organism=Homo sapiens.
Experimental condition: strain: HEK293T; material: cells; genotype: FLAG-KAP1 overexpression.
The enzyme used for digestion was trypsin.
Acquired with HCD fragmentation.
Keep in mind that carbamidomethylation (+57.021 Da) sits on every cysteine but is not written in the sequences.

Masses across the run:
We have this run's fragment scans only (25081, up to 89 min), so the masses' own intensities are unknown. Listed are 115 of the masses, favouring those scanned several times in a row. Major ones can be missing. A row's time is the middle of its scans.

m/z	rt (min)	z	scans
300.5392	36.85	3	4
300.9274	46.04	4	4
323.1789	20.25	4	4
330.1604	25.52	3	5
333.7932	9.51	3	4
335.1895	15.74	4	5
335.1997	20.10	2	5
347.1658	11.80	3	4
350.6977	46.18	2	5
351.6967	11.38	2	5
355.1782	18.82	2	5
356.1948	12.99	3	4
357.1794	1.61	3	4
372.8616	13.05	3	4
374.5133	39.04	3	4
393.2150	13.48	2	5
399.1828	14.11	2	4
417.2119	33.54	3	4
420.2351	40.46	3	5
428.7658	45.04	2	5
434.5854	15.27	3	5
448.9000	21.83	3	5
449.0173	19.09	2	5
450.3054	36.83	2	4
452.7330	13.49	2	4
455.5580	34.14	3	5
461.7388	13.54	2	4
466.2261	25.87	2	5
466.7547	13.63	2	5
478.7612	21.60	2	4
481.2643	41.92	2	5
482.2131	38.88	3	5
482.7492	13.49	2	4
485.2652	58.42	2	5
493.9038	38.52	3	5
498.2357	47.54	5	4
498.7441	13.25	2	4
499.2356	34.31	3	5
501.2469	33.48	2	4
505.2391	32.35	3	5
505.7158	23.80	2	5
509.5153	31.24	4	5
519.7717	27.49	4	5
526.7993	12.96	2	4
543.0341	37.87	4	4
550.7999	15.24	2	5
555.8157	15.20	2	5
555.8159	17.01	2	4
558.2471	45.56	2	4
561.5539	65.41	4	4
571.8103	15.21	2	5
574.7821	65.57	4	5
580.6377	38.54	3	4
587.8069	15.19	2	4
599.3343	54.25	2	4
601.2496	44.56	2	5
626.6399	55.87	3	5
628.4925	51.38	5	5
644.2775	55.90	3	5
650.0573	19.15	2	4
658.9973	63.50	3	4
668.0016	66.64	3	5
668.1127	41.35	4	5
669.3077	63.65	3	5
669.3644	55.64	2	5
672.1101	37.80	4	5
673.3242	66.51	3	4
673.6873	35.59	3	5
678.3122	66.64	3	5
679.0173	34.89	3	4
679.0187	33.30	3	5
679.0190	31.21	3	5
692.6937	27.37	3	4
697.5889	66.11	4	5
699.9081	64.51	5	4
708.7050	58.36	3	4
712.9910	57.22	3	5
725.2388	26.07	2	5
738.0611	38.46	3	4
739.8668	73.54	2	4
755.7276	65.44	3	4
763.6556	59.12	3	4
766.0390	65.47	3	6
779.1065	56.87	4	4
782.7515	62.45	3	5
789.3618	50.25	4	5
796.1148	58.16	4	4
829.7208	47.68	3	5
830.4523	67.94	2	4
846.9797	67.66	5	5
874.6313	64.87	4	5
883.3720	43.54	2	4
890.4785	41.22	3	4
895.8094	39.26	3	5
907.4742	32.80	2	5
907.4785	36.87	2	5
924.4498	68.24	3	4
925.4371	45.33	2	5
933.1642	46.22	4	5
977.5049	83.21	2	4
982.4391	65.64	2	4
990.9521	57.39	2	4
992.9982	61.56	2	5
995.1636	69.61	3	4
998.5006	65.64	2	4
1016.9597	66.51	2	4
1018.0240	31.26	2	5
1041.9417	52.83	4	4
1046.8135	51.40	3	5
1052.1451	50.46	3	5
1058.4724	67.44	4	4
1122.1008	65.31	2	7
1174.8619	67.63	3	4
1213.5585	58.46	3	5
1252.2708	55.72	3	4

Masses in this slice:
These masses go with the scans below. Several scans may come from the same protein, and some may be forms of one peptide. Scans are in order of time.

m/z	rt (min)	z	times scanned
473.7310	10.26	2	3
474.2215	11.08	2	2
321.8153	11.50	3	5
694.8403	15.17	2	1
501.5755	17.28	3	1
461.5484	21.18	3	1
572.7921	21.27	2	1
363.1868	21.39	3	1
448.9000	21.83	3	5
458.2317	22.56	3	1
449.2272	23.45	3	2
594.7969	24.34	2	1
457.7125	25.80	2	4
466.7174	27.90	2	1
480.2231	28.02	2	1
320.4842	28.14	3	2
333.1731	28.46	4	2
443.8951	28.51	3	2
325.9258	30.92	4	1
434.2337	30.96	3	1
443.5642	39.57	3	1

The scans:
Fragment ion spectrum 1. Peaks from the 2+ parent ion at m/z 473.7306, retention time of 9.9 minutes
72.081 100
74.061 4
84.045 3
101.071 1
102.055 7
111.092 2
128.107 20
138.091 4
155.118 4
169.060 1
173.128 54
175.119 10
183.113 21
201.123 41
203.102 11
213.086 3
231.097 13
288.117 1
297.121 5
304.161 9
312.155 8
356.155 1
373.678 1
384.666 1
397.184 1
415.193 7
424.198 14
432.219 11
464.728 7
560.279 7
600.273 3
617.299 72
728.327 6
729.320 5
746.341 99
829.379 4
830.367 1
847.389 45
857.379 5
Peptide: VTEGQQER
ID confidence: 99%
Fragment assignments: y1 175.119, y2 304.161, y3 432.219, y4 560.279, y5 617.299, y6 746.341, y6++ 373.678, y7 847.389, y7++ 424.198, b2 201.123, y3-NH3 415.193, y5-NH3 600.273, y6-H2O 728.327, y6-NH3 729.320, y7-H2O 829.379, y7-NH3 830.367, b2-H2O 183.113, b3-H2O 312.155, a2 173.128, p-H2O++ 464.728, int. TE-CO 203.102, int. TE-H2O 213.086, int. TE 231.097, int. TEG 288.117, immonium V 72.081, immonium T 74.061, immonium E-H2O 84.045, immonium Q 101.071, immonium E 102.055

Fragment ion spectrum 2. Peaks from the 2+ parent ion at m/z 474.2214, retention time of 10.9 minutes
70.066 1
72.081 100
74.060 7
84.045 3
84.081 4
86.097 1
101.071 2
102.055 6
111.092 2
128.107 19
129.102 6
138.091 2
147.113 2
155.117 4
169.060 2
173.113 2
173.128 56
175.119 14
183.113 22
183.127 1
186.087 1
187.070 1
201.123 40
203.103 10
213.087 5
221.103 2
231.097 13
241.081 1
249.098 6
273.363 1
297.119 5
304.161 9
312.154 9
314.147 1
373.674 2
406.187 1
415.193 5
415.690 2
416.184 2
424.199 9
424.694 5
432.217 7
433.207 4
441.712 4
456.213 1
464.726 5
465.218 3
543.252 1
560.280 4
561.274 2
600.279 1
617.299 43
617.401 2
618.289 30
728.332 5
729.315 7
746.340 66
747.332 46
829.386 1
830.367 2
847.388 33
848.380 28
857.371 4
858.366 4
Peptide: VTEGQQER at M+1
ID confidence: 90%
Fragment assignments: y1 175.119, y2 304.161, y3 432.217, y4 560.280, y5 617.299, y6 746.340, y6++ 373.674, y7 847.388, y7++ 424.199, b2 201.123, y3-NH3 415.193, y4-NH3 543.252, y5-NH3 600.279, y6-H2O 728.332, y6-NH3 729.315, y7-H2O 829.386, y7-NH3 830.367, b2-H2O 183.113, b3-H2O 312.154, a2 173.128, p-H2O++ 464.726, p-NH3++ 465.218, int. EG-H2O 169.060, int. GQ 186.087, int. EG 187.070, int. TE-CO 203.103, int. TE-H2O 213.087, int. TE 231.097, int. GQQ 314.147, immonium V 72.081, immonium T 74.060, immonium E-H2O 84.045, immonium Q 101.071, immonium E 102.055

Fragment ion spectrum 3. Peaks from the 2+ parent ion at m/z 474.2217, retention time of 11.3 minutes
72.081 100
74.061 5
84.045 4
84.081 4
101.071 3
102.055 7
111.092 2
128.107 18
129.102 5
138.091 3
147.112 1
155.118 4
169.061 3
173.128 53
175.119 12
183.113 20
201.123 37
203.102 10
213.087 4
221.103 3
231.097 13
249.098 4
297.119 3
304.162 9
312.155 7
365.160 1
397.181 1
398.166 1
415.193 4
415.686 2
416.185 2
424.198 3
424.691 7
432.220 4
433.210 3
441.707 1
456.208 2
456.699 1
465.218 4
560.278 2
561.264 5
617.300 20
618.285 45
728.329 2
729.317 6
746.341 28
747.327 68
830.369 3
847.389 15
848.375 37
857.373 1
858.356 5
Relative to scan 1, this peptide measures about 0.98 Da heavier. Shared peaks include that scan's b2, y1, y2 and y3. Shifted by that mass, divided by the ion's charge: scan 1's y4 to 561.264, y5 to 618.285, y6 to 747.327, y7 to 848.375, y7++ to 424.691.
Peptide: VTEGQ(deam)QER
ID confidence: 80%
Could also be: VTEGQQ(deam)ER (confidence 10%)
The peaks do not settle the modification site.
Fragment assignments (top candidate): y1 175.119, y2 304.162, y3 432.220, y4 561.264, y5 618.285, y6 747.327, y7 848.375, y7++ 424.691, b2 201.123, y3-NH3 415.193, y6-H2O 729.317, y6-H2O++ 365.160, y7-H2O 830.369, y7-H2O++ 415.686, b2-H2O 183.113, b3-H2O 312.155, a2 173.128, p-H2O++ 465.218, int. TE-CO 203.102, int. TE-H2O 213.087, int. TE 231.097, immonium V 72.081, immonium T 74.061, immonium E-H2O 84.045, immonium Q 101.071, immonium E 102.055, y7-H2O++ 13C 416.185

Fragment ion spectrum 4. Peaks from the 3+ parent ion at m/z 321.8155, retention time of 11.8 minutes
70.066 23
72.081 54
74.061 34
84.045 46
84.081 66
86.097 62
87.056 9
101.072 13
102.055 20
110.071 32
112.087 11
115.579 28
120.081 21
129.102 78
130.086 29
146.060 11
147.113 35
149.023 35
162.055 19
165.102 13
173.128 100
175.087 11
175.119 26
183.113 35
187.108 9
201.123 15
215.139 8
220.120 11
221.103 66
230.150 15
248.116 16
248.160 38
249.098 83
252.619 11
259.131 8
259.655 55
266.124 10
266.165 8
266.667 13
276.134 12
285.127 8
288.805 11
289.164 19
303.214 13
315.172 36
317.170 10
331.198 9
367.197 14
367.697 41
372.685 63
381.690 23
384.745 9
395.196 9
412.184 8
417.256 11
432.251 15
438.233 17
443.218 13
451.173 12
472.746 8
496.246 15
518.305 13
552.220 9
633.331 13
Peptide: QHW(ox)TM(ox)TK
ID confidence: 90%
Fragment assignments: y1 147.113, y1++ 74.061, y2 248.160, y3 395.196, y4 496.246, b2 266.124, b4++ 285.127, y1-H2O 129.102, y1-NH3 130.086, y2-H2O 230.150, y2-H2O++ 115.579, y3-CH4SO 331.198, b2-H2O 248.116, b2-NH3 249.098, b3-NH3 451.173, b4-NH3 552.220, a1 101.072, immonium Q-NH3 84.045, immonium K-NH3 84.081, immonium H 110.071

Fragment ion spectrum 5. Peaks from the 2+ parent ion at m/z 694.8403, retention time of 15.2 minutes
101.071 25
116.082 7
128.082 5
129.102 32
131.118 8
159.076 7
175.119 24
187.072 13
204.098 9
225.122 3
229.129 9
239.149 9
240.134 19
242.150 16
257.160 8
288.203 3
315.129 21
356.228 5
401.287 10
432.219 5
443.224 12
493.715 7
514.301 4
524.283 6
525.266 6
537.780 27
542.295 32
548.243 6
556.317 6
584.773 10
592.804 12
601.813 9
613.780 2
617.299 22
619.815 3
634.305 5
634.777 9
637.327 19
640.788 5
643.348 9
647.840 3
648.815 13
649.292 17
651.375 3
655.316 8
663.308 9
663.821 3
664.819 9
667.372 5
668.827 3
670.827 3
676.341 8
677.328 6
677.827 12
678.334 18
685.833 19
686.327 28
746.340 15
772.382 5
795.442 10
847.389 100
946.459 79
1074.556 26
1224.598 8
Compared with scan 1, the neutral mass is about 442.22 Da heavier. Recurring here: that scan's y1, y3, y5, y6 and y7.
Peptide: DAQKVTEGQQER
ID confidence: 99%
Fragment assignments: y1 175.119, y3 432.219, y5 617.299, y6 746.340, y7 847.389, y8 946.459, y9 1074.556, y9++ 537.780, y10++ 601.813, y11++ 637.327, b2 187.072, b3 315.129, b4 443.224, b5 542.295, b7 772.382, y10-H2O++ 592.804, b5-H2O 524.283, b5-NH3 525.266, a2 159.076, a5 514.301, p-H2O++ 685.833, p-NH3++ 686.327, int. QK 257.160, int. QKV 356.228, immonium Q 101.071

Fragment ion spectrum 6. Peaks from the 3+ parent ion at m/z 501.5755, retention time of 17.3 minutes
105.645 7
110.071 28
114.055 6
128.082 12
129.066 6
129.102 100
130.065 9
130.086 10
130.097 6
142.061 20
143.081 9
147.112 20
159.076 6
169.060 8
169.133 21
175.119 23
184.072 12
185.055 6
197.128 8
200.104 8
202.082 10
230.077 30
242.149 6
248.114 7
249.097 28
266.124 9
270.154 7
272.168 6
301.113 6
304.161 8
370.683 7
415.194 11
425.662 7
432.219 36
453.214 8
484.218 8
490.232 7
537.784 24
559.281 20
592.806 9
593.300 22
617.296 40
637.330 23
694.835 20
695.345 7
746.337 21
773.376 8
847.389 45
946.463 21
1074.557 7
Compared with scan 5, this peptide measures about 114.04 Da heavier. Shared peaks include scan 5's y3, y5, y6, y7, y8, y9, y9++ and y11++. Shifted by that mass: that scan's b2 to 301.113 (b3 here).
Peptide: NDAQKVTEGQQER
ID confidence: 99%
Fragment assignments: y1 175.119, y2 304.161, y3 432.219, y5 617.296, y6 746.337, y7 847.389, y8 946.463, y9 1074.557, y9++ 537.784, y11++ 637.330, y12++ 694.835, b2 230.077, b3 301.113, y3-NH3 415.194, y10-H2O++ 592.806, y10-NH3++ 593.300, b7-NH3++ 370.683, a2 202.082, int. AQ 200.104

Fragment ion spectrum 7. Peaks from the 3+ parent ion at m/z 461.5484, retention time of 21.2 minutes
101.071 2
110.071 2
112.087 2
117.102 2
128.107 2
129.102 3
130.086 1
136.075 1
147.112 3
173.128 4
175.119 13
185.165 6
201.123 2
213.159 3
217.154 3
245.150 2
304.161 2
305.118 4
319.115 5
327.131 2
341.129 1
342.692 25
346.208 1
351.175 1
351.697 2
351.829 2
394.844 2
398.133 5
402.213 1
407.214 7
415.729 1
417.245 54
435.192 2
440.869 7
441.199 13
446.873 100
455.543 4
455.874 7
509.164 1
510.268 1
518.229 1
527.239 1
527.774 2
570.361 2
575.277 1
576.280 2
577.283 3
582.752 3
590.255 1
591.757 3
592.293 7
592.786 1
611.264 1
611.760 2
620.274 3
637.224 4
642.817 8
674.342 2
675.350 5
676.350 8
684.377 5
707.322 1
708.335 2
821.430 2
Against scan 1, this peptide measures about 436.18 Da heavier. Shared peaks include that scan's b2, y1 and y2. Moved by the same mass, divided by the ion's charge: scan 1's y6++ to 591.757 (y9++ here).
Peptide: VTEGQQERLER plus a calcium ion in place of two protons (+37.947 Da), site not determined
ID confidence: 90%
Fragment assignments: y1 175.119, y2 304.161, y3 417.245, y5++ 351.697, y6++ 415.729, y9++ 591.757, y9+++ 394.844, b2 201.123, y5-H2O 684.377, y5-H2O++ 342.692, y6-NH3++ 407.214, y9-H2O++ 582.752, a2 173.128, p-H2O+++ 455.543, p-NH3+++ 455.874, immonium Q 101.071, immonium R-NH3 112.087

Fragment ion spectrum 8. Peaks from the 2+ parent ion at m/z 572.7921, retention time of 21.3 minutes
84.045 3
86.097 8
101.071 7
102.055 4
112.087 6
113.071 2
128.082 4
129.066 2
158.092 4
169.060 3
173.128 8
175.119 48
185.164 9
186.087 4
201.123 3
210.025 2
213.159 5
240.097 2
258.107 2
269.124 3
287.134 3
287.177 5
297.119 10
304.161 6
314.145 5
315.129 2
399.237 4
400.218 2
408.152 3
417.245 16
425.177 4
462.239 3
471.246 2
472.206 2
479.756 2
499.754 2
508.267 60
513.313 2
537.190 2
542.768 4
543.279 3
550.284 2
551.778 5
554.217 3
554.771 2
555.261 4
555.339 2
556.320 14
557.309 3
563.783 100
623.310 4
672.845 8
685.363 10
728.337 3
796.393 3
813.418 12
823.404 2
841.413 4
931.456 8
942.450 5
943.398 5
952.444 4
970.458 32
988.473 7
Compared with scan 7, this peptide measures about 238.05 Da lighter. The peaks in common include that scan's y1, y2 and y3.
Peptide: EGQQERLER
ID confidence: 99%
Fragment assignments: y1 175.119, y2 304.161, y3 417.245, y4++ 287.177, y7++ 479.756, y8++ 508.267, b3 315.129, b6 728.337, b7 841.413, b8 970.458, y1-NH3 158.092, y3-H2O 399.237, y3-NH3 400.218, y4-H2O 555.339, y4-NH3 556.320, y5-NH3 685.363, y6-NH3 813.418, y7-NH3++ 471.246, y8-NH3++ 499.754, b2-H2O 169.060, b3-H2O 297.119, b4-H2O 425.177, b5-H2O 554.217, b7-H2O 823.404, b8-H2O 952.444, a1 102.055, a3 287.134, p-H2O++ 563.783, int. GQ 186.087, int. QE-H2O 240.097, int. QE 258.107, int. GQQ 314.145, immonium E-H2O 84.045, immonium L/I 86.097, immonium Q 101.071, immonium R-NH3 112.087

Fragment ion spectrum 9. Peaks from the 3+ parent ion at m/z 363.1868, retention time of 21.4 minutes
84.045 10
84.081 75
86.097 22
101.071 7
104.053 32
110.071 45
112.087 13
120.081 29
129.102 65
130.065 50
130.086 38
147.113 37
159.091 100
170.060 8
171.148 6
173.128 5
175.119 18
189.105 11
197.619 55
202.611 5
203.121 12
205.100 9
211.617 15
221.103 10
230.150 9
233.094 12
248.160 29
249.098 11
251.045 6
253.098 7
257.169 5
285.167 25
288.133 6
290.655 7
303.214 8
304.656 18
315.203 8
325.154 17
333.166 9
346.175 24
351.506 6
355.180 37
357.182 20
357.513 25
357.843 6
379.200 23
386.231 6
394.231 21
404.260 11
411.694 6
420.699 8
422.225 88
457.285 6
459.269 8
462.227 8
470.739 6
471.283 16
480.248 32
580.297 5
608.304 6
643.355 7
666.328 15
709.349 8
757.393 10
Peptide: RQHWTMTK
ID confidence: 99%
Fragment assignments: y1 147.113, y2 248.160, y3 379.200, y4 480.248, y5 666.328, b2 285.167, b3 422.225, b3++ 211.617, b4 608.304, b4++ 304.656, b5 709.349, b5++ 355.180, b6++ 420.699, y1-H2O 129.102, y1-NH3 130.086, y2-H2O 230.150, y5-NH3++ 325.154, b3-H2O++ 202.611, b5-H2O++ 346.175, b6-H2O++ 411.694, a2 257.169, a3 394.231, p-H2O+++ 357.182, p-NH3+++ 357.513, int. TM-CO 205.100, int. TM 233.094, int. WT 288.133, immonium Q-NH3 84.045, immonium K-NH3 84.081, immonium Q 101.071, immonium M 104.053, immonium H 110.071, immonium R-NH3 112.087, immonium W 159.091

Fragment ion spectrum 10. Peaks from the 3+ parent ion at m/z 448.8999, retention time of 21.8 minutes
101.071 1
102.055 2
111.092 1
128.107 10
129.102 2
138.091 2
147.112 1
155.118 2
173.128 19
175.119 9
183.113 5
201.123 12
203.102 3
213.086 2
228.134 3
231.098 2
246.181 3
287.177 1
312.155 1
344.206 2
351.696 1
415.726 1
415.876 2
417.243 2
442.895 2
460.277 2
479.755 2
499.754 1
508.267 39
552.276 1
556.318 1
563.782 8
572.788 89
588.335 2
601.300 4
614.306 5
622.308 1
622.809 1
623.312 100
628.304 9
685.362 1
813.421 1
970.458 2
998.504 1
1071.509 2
Relative to scan 7, the neutral mass is about 37.95 Da lighter. Recurring here: scan 7's b2, y1, y3, y5++ and y6++. Moved by the same mass, divided by the ion's charge: scan 7's y9++ to 572.788.
Peptide: VTEGQQERLER
ID confidence: 99%
Fragment assignments: y1 175.119, y3 417.243, y4++ 287.177, y5++ 351.696, y6++ 415.726, y7++ 479.755, y8++ 508.267, y9++ 572.788, y10++ 623.312, y10+++ 415.876, b2 201.123, y4-NH3 556.318, y5-NH3 685.362, y6-NH3 813.421, y8-NH3 998.504, y8-NH3++ 499.754, y9-H2O++ 563.782, y10-H2O++ 614.306, b2-H2O 183.113, b3-H2O 312.155, a2 173.128, p-H2O+++ 442.895, int. TE-CO 203.102, int. TE-H2O 213.086, int. TE 231.098, immonium Q 101.071, immonium E 102.055

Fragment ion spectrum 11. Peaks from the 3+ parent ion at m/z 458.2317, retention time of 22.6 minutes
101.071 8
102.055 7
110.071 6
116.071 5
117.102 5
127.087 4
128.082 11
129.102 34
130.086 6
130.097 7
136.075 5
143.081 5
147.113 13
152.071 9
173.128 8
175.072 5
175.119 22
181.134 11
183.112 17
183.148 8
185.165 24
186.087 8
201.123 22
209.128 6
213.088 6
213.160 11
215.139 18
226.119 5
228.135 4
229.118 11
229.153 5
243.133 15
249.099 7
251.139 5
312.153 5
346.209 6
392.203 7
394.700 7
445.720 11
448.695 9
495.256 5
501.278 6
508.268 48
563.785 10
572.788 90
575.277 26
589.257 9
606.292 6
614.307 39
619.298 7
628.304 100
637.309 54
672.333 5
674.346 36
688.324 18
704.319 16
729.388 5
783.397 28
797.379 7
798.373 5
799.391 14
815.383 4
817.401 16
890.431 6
Compared with scan 10, this peptide measures about 28.00 Da heavier. The peaks in common include scan 10's y1, y8++ and y9++. Moved by the same mass, divided by the ion's charge: that scan's b2 to 229.118, y10++ to 637.309.
Peptide: VT(fo)EGQQERLER
ID confidence: 90%
Fragment assignments: y1 175.119, y3++ 209.128, y8++ 508.268, y9++ 572.788, y10++ 637.309, b2 229.118, y9-H2O++ 563.785, y10-H2O++ 628.304, a2 201.123, immonium Q 101.071, immonium E 102.055

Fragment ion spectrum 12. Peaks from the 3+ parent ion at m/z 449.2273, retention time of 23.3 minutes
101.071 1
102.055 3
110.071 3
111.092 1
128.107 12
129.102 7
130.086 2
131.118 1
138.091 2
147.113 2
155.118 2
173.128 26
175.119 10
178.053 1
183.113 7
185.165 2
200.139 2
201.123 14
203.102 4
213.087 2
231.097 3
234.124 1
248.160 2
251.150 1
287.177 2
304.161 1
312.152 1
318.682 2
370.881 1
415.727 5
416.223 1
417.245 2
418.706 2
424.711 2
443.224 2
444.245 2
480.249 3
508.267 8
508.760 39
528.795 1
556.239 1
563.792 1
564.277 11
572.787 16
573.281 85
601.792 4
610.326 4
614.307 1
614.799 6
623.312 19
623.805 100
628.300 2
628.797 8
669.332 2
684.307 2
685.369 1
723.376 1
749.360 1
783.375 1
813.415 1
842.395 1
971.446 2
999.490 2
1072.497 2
Relative to scan 10, the neutral mass is about 0.98 Da heavier. Shared peaks include that scan's b2, y1, y3, y4++ and y6++. Shifted by that mass, divided by the ion's charge: that scan's y7++ to 480.249, y8++ to 508.760, y9++ to 573.281, y10++ to 623.805.
Peptide: VTEGQ(deam)QERLER
ID confidence: 90%
Could also be: VTEGQQ(deam)ERLER (confidence 10%)
The peaks do not settle the modification site.
Fragment assignments (top candidate): y1 175.119, y2 304.161, y3 417.245, y4++ 287.177, y6++ 415.727, y7++ 480.249, y8++ 508.760, y9++ 573.281, y10++ 623.805, b2 201.123, y6-NH3 813.415, y8-NH3 999.490, y9-H2O++ 564.277, y10-H2O++ 614.799, b2-H2O 183.113, b3-H2O 312.152, a2 173.128, p-H2O+++ 443.224, int. TE-CO 203.102, int. TE-H2O 213.087, int. TE 231.097, immonium Q 101.071, immonium E 102.055

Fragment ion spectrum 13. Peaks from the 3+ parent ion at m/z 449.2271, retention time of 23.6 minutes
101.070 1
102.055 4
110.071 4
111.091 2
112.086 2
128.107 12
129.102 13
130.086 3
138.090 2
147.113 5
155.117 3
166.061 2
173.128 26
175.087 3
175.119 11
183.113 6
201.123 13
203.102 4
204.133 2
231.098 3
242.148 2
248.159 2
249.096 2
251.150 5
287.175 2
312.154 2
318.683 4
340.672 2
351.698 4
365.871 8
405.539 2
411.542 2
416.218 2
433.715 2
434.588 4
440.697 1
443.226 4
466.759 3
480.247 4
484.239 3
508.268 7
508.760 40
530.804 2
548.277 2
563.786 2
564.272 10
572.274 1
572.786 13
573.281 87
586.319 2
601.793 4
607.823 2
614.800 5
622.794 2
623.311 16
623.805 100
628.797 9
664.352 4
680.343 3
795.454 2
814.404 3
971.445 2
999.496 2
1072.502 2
Same precursor as scan 12 and at about the same time. A modification may sit on another residue here, which would move the fragments between the two sites. Recurring here: scan 12's b2, y1, y4++, y7++, y8++, y9++ and y10++.
Peptide: VTEGQQ(deam)ERLER
ID confidence: 98%
Fragment assignments: y1 175.119, y4++ 287.175, y5++ 351.698, y6++ 416.218, y7++ 480.247, y8++ 508.760, y9++ 573.281, y10++ 623.805, b2 201.123, y6-NH3 814.404, y9-H2O++ 564.272, y10-H2O++ 614.800, b2-H2O 183.113, b3-H2O 312.154, a2 173.128, p-H2O+++ 443.226, int. TE-CO 203.102, int. TE 231.098, immonium Q 101.070, immonium E 102.055, immonium R-NH3 112.086

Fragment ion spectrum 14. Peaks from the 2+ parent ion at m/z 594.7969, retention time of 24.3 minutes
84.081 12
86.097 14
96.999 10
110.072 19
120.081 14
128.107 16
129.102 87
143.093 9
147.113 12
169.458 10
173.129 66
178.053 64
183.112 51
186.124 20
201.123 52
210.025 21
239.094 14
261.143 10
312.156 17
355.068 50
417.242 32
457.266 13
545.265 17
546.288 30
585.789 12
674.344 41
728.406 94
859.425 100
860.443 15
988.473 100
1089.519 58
Relative to scan 10, the neutral mass is about 156.10 Da lighter. The peaks in common include scan 10's b2. Shifted by that mass, divided by the ion's charge: scan 10's y3 to 261.143 (y2 here), y10++ to 545.265 (y9++ here).
Peptide: VTEGQQERLE
ID confidence: 99%
Fragment assignments: y2 261.143, y3 417.242, y4 546.288, y5 674.344, y7 859.425, y8 988.473, y9 1089.519, y9++ 545.265, b2 201.123, b2-H2O 183.112, b3-H2O 312.156, a2 173.129, p-H2O++ 585.789, immonium L/I 86.097

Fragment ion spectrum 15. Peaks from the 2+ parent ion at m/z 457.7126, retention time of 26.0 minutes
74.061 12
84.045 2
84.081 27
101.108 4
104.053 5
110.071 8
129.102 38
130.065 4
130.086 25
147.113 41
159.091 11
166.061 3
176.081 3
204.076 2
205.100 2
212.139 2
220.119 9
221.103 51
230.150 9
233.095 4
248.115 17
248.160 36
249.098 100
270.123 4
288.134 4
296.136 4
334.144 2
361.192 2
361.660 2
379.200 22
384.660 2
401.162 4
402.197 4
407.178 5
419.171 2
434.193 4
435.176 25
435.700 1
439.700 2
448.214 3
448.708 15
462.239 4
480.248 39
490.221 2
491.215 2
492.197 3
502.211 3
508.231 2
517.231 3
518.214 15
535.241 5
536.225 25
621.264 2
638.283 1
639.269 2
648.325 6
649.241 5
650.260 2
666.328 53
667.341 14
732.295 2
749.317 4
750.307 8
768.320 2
Relative to scan 9, the neutral mass is about 173.13 Da lighter. Recurring here: scan 9's y1, y2, y3, y4 and y5. Shifted by that mass: that scan's b3 to 249.098 (b2 here), b4 to 435.176 (b3 here), b5 to 536.225 (b4 here).
Peptide: (pyro)-QHWTMTK
ID confidence: 99%
Fragment assignments: y1 147.113, y2 248.160, y3 379.200, y4 480.248, y5 666.328, y6++ 402.197, b2 249.098, b3 435.176, b4 536.225, b6++ 384.660, y1-H2O 129.102, y1-NH3 130.086, y2-H2O 230.150, y3-H2O 361.192, y4-H2O 462.239, b4-H2O 518.214, b6-H2O 750.307, a1 84.045, a2 221.103, a3 407.178, a4 508.231, p-H2O++ 448.708, int. TM-CO 205.100, int. TM 233.095, int. WT-H2O 270.123, int. WT 288.134, int. TMT 334.144, immonium T 74.061, immonium K-NH3 84.081, immonium K 101.108, immonium M 104.053, immonium H 110.071, immonium W 159.091

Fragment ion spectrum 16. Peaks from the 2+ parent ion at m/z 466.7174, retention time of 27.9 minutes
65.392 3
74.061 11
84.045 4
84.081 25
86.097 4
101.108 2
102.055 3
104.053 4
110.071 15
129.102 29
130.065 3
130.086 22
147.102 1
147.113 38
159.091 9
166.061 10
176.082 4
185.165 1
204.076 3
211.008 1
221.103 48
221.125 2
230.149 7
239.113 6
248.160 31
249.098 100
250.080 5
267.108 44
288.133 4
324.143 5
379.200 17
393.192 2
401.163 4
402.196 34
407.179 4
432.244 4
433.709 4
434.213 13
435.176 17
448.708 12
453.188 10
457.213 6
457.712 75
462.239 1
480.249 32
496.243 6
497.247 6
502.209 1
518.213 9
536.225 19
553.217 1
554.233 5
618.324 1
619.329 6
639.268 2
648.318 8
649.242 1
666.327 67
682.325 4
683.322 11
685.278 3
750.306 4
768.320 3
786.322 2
Compared with scan 15, this peptide measures about 18.01 Da heavier. Shared peaks include that scan's y1, y2, y3, y4, y5 and y6++. Shifted by that mass: that scan's b2 to 267.108, b3 to 453.188, b4 to 554.233.
Peptide: Q(deam)HWTMTK
ID confidence: 99%
Fragment assignments: y1 147.113, y2 248.160, y3 379.200, y4 480.249, y5 666.327, y6++ 402.196, b2 267.108, b3 453.188, b4 554.233, b5 685.278, b6 786.322, y1-H2O 129.102, y1-NH3 130.086, y2-H2O 230.149, y4-H2O 462.239, y5-H2O 648.318, y6-H2O++ 393.192, b2-H2O 249.098, b2-NH3 250.080, b3-H2O 435.176, b4-H2O 536.225, a1 102.055, a2 239.113, p-H2O++ 457.712, int. WT 288.133, int. HW 324.143, immonium T 74.061, immonium K-NH3 84.081, immonium K 101.108, immonium M 104.053, immonium H 110.071, immonium W 159.091

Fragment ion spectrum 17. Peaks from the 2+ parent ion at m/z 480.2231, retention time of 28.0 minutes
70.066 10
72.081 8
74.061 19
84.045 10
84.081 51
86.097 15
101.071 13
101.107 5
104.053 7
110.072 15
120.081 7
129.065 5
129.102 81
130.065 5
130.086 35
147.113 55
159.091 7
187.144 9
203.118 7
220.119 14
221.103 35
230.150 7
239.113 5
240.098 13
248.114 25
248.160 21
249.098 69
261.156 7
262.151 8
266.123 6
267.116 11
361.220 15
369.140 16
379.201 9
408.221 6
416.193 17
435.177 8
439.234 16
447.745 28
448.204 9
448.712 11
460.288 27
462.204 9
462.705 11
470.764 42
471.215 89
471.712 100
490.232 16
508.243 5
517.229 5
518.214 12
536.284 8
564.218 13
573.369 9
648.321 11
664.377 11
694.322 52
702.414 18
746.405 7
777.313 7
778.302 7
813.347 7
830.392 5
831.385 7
Compared with scan 4, the neutral mass is about 3.99 Da lighter. Shared peaks include that scan's b2, y1 and y2.
Peptide: QHWT(fo)MTK
ID confidence: 90%
Fragment assignments: y1 147.113, y2 248.160, y3 379.201, y4 508.243, y5 694.322, y6 831.385, y6++ 416.193, b2 266.123, y1-H2O 129.102, y1-NH3 130.086, y2-H2O 230.150, y4-H2O 490.232, b2-H2O 248.114, b2-NH3 249.098, b3-NH3 435.177, b4-NH3 564.218, a1 101.071, p-H2O++ 471.215, p-NH3++ 471.712, immonium T 74.061, immonium Q-NH3 84.045, immonium K-NH3 84.081, immonium K 101.107, immonium M 104.053, immonium H 110.072, immonium W 159.091

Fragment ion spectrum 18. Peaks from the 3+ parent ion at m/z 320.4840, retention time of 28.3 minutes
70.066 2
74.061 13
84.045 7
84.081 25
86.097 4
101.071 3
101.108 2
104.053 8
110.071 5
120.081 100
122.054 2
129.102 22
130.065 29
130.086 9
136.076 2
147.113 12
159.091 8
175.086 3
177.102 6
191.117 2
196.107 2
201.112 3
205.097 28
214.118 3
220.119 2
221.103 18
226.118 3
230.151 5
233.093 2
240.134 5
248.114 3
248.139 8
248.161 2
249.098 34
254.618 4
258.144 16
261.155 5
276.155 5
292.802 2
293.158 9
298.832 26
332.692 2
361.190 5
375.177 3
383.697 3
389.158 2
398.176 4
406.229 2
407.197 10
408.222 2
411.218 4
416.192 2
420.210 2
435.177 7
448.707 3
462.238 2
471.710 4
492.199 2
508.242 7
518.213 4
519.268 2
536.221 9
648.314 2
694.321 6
Same neutral mass as scan 17, at another charge and at about the same time. A modification may sit on another residue here, which would move the fragments between the two sites. Recurring here: that scan's y1, y4, y5 and y6++.
Peptide: QHWTMT(fo)K
ID confidence: 90%
Fragment assignments: y1 147.113, y1++ 74.061, y2 276.155, y3 407.197, y4 508.242, y5 694.321, y6++ 416.192, y1-H2O 129.102, y1-NH3 130.086, y2-H2O 258.144, b2-H2O 248.114, b2-NH3 249.098, b3-NH3 435.177, b4-NH3 536.221, a1 101.071, immonium Q-NH3 84.045, immonium K-NH3 84.081, immonium K 101.108, immonium M 104.053, immonium H 110.071, immonium W 159.091

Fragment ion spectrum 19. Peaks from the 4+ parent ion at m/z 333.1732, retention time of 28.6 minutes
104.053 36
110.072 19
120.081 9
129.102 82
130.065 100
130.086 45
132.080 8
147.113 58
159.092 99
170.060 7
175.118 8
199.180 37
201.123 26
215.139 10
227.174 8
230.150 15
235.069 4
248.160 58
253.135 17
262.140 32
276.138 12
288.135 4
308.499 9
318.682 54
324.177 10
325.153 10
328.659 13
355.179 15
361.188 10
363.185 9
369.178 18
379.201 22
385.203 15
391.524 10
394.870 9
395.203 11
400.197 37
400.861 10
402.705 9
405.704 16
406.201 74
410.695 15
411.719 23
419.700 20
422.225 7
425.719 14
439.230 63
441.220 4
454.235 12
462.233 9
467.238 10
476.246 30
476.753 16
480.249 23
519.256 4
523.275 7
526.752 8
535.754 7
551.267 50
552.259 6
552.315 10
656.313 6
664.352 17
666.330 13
Against scan 9, the neutral mass is about 242.13 Da heavier. Recurring here: scan 9's y1, y2, y3, y4 and y5. Shifted by that mass, divided by the ion's charge: scan 9's b3 to 664.352 (b5 here), b4++ to 425.719 (b6++ here), b5++ to 476.246 (b7++ here).
Peptide: LERQHWTMTK
ID confidence: 99%
Fragment assignments: y1 147.113, y2 248.160, y3 379.201, y4 480.249, y5 666.330, y8+++ 363.185, y9+++ 406.201, b5 664.352, b6++ 425.719, b7++ 476.246, y1-H2O 129.102, y1-NH3 130.086, y2-H2O 230.150, y3-H2O 361.188, y4-H2O 462.233, y5-NH3++ 325.153, b7-H2O++ 467.238, a2 215.139, int. WT 288.135, int. RQH 422.225, int. ERQH 551.267, immonium M 104.053, immonium H 110.072, immonium W 159.092

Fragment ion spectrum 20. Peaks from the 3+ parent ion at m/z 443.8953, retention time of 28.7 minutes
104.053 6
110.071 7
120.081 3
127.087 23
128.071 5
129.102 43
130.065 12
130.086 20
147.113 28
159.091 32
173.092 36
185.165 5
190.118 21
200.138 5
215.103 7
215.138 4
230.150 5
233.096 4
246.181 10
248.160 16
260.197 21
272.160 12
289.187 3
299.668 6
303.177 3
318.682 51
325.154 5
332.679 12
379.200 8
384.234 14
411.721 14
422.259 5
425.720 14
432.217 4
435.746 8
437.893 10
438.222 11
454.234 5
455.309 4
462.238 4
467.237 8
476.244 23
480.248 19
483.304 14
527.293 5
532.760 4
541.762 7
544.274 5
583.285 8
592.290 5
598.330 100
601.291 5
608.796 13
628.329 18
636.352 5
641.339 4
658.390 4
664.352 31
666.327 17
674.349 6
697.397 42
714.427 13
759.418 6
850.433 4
Same neutral mass as scan 19, in a different charge state and at about the same time. Recurring here: that scan's b5, b6++, b7++, y1, y2, y3, y4 and y5.
Peptide: LERQHWTMTK
ID confidence: 99%
Fragment assignments: y1 147.113, y2 248.160, y3 379.200, y4 480.248, y5 666.327, y8++ 544.274, y9++ 608.796, b4 527.293, b5 664.352, b5++ 332.679, b6 850.433, b6++ 425.720, b7++ 476.244, b8++ 541.762, b9++ 592.290, y1-H2O 129.102, y1-NH3 130.086, y2-H2O 230.150, y4-H2O 462.238, y5-NH3++ 325.154, b7-H2O++ 467.237, b8-H2O++ 532.760, b9-H2O++ 583.285, a2 215.138, a5 636.352, p-H2O+++ 437.893, p-NH3+++ 438.222, immonium M 104.053, immonium H 110.071, immonium W 159.091

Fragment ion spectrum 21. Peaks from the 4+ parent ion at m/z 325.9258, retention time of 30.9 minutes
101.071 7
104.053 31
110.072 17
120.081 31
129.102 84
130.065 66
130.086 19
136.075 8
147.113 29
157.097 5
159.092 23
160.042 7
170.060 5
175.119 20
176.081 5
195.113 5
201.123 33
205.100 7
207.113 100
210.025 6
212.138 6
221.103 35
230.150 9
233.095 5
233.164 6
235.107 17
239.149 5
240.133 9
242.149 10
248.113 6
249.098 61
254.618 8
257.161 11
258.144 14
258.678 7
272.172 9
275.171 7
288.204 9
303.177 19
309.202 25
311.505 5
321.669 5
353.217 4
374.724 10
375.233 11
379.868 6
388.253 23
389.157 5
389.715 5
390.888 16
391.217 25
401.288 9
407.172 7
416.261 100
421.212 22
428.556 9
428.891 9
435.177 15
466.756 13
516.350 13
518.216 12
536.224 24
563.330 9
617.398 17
Peptide: QHWTMTKIQK
ID confidence: 99%
Fragment assignments: y1 147.113, y2 275.171, y3 388.253, y4 516.350, y4++ 258.678, y5 617.398, y5++ 309.202, y6++ 374.724, y1-H2O 129.102, y1-NH3 130.086, y2-H2O 257.161, y2-NH3 258.144, b2-H2O 248.113, b2-NH3 249.098, b3-NH3 435.177, b4-NH3 536.224, a1 101.071, p-NH3++++ 321.669, immonium M 104.053, immonium H 110.072, immonium W 159.092

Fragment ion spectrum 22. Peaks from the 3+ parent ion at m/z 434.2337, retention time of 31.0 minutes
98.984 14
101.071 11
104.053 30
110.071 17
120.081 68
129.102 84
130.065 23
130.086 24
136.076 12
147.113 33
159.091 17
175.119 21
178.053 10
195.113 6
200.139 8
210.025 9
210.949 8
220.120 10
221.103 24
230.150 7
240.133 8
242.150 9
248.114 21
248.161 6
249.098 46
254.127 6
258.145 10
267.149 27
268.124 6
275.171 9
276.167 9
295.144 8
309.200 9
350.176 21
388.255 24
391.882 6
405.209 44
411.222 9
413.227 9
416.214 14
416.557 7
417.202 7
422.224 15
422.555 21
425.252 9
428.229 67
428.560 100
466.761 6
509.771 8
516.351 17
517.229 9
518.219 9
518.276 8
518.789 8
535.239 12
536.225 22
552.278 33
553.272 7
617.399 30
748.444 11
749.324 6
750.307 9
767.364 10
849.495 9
The same neutral mass as scan 21, at another charge and at about the same time. The peaks in common include that scan's y1, y2, y3, y4, y5 and y5++.
Peptide: QHWTMTKIQK
ID confidence: 99%
Fragment assignments: y1 147.113, y2 275.171, y3 388.255, y4 516.351, y5 617.399, y5++ 309.200, y6 748.444, y7 849.495, y7++ 425.252, y8++ 518.276, y1-H2O 129.102, y1-NH3 130.086, y2-NH3 258.145, y8-NH3++ 509.771, b2-H2O 248.114, b2-NH3 249.098, b4-H2O 535.239, b4-NH3 536.225, b4-H2O++ 268.124, a1 101.071, p-H2O+++ 428.229, p-NH3+++ 428.560, int. TK 230.150, int. IQ 242.150, immonium M 104.053, immonium H 110.071, immonium W 159.091

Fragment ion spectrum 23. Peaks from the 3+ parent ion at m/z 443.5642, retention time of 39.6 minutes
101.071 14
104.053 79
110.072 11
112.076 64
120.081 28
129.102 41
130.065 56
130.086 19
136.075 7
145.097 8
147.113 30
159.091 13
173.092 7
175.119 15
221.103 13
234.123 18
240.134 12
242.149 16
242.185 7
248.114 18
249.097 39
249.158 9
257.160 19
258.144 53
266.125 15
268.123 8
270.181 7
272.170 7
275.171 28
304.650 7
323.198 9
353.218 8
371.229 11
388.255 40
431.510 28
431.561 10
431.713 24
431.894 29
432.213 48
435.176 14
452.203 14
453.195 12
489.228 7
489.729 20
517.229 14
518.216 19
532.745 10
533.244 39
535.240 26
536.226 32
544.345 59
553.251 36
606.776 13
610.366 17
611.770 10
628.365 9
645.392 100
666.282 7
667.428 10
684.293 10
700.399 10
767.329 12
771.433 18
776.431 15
Against scan 22, the neutral mass is about 27.99 Da heavier. The peaks in common include that scan's y1, y2 and y3. Moved by the same mass, divided by the ion's charge: that scan's y4 to 544.345, y5 to 645.392, y5++ to 323.198, y6 to 776.431.
Peptide: QHWTMTK(fo)IQK
ID confidence: 90%
Fragment assignments: y1 147.113, y2 275.171, y3 388.255, y4 544.345, y5 645.392, y5++ 323.198, y6 776.431, b2 266.125, b3 452.203, b4 553.251, b5 684.293, y1-H2O 129.102, y1-NH3 130.086, y2-H2O 257.160, y2-NH3 258.144, y3-NH3 371.229, y5-NH3 628.365, b2-H2O 248.114, b2-NH3 249.097, b3-NH3 435.176, b4-H2O 535.240, b4-NH3 536.226, b4-H2O++ 268.123, b5-H2O 666.282, b6-H2O 767.329, a1 101.071, int. IQ 242.149, int. K(fo)I-CO 242.185, int. K(fo)I 270.181, immonium M 104.053, immonium H 110.072, immonium W 159.091

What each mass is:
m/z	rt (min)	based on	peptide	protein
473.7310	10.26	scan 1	VTEGQQER	TRIM28
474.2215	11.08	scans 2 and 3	VTEGQQER at M+1	TRIM28
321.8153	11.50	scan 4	QHW(ox)TM(ox)TK	TRIM28
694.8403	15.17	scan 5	DAQKVTEGQQER	TRIM28
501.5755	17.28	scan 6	NDAQKVTEGQQER	TRIM28
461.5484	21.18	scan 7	VTEGQQERLER + a calcium ion in place of two protons (+37.947 Da) (site open)	TRIM28
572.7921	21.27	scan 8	EGQQERLER	TRIM28
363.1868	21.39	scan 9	RQHWTMTK	TRIM28
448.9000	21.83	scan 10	VTEGQQERLER	TRIM28
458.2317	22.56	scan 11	VT(fo)EGQQERLER	TRIM28
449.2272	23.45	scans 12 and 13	VTEGQQ(deam)ERLER	TRIM28
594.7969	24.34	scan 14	VTEGQQERLE	TRIM28
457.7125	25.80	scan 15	(pyro)-QHWTMTK	TRIM28
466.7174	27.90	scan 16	Q(deam)HWTMTK	TRIM28
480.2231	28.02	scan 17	QHWT(fo)MTK	TRIM28
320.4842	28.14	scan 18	QHWTMT(fo)K	TRIM28
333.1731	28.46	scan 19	LERQHWTMTK	TRIM28
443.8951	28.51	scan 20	LERQHWTMTK	TRIM28
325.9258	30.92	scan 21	QHWTMTKIQK	TRIM28
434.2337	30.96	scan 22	QHWTMTKIQK	TRIM28
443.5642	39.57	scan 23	QHWTMTK(fo)IQK	TRIM28

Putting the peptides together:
- Scans 1, 2, 3, 4, 5, 6, 7, 8, 9, 10, 11, 12, 13, 14, 15, 16, 17, 18, 19, 20, 21, 22 and 23: 10 peptides of Transcription intermediary factor 1-beta (TRIM28, Q13263). These scans cover residues 315-340 of its 835 residues.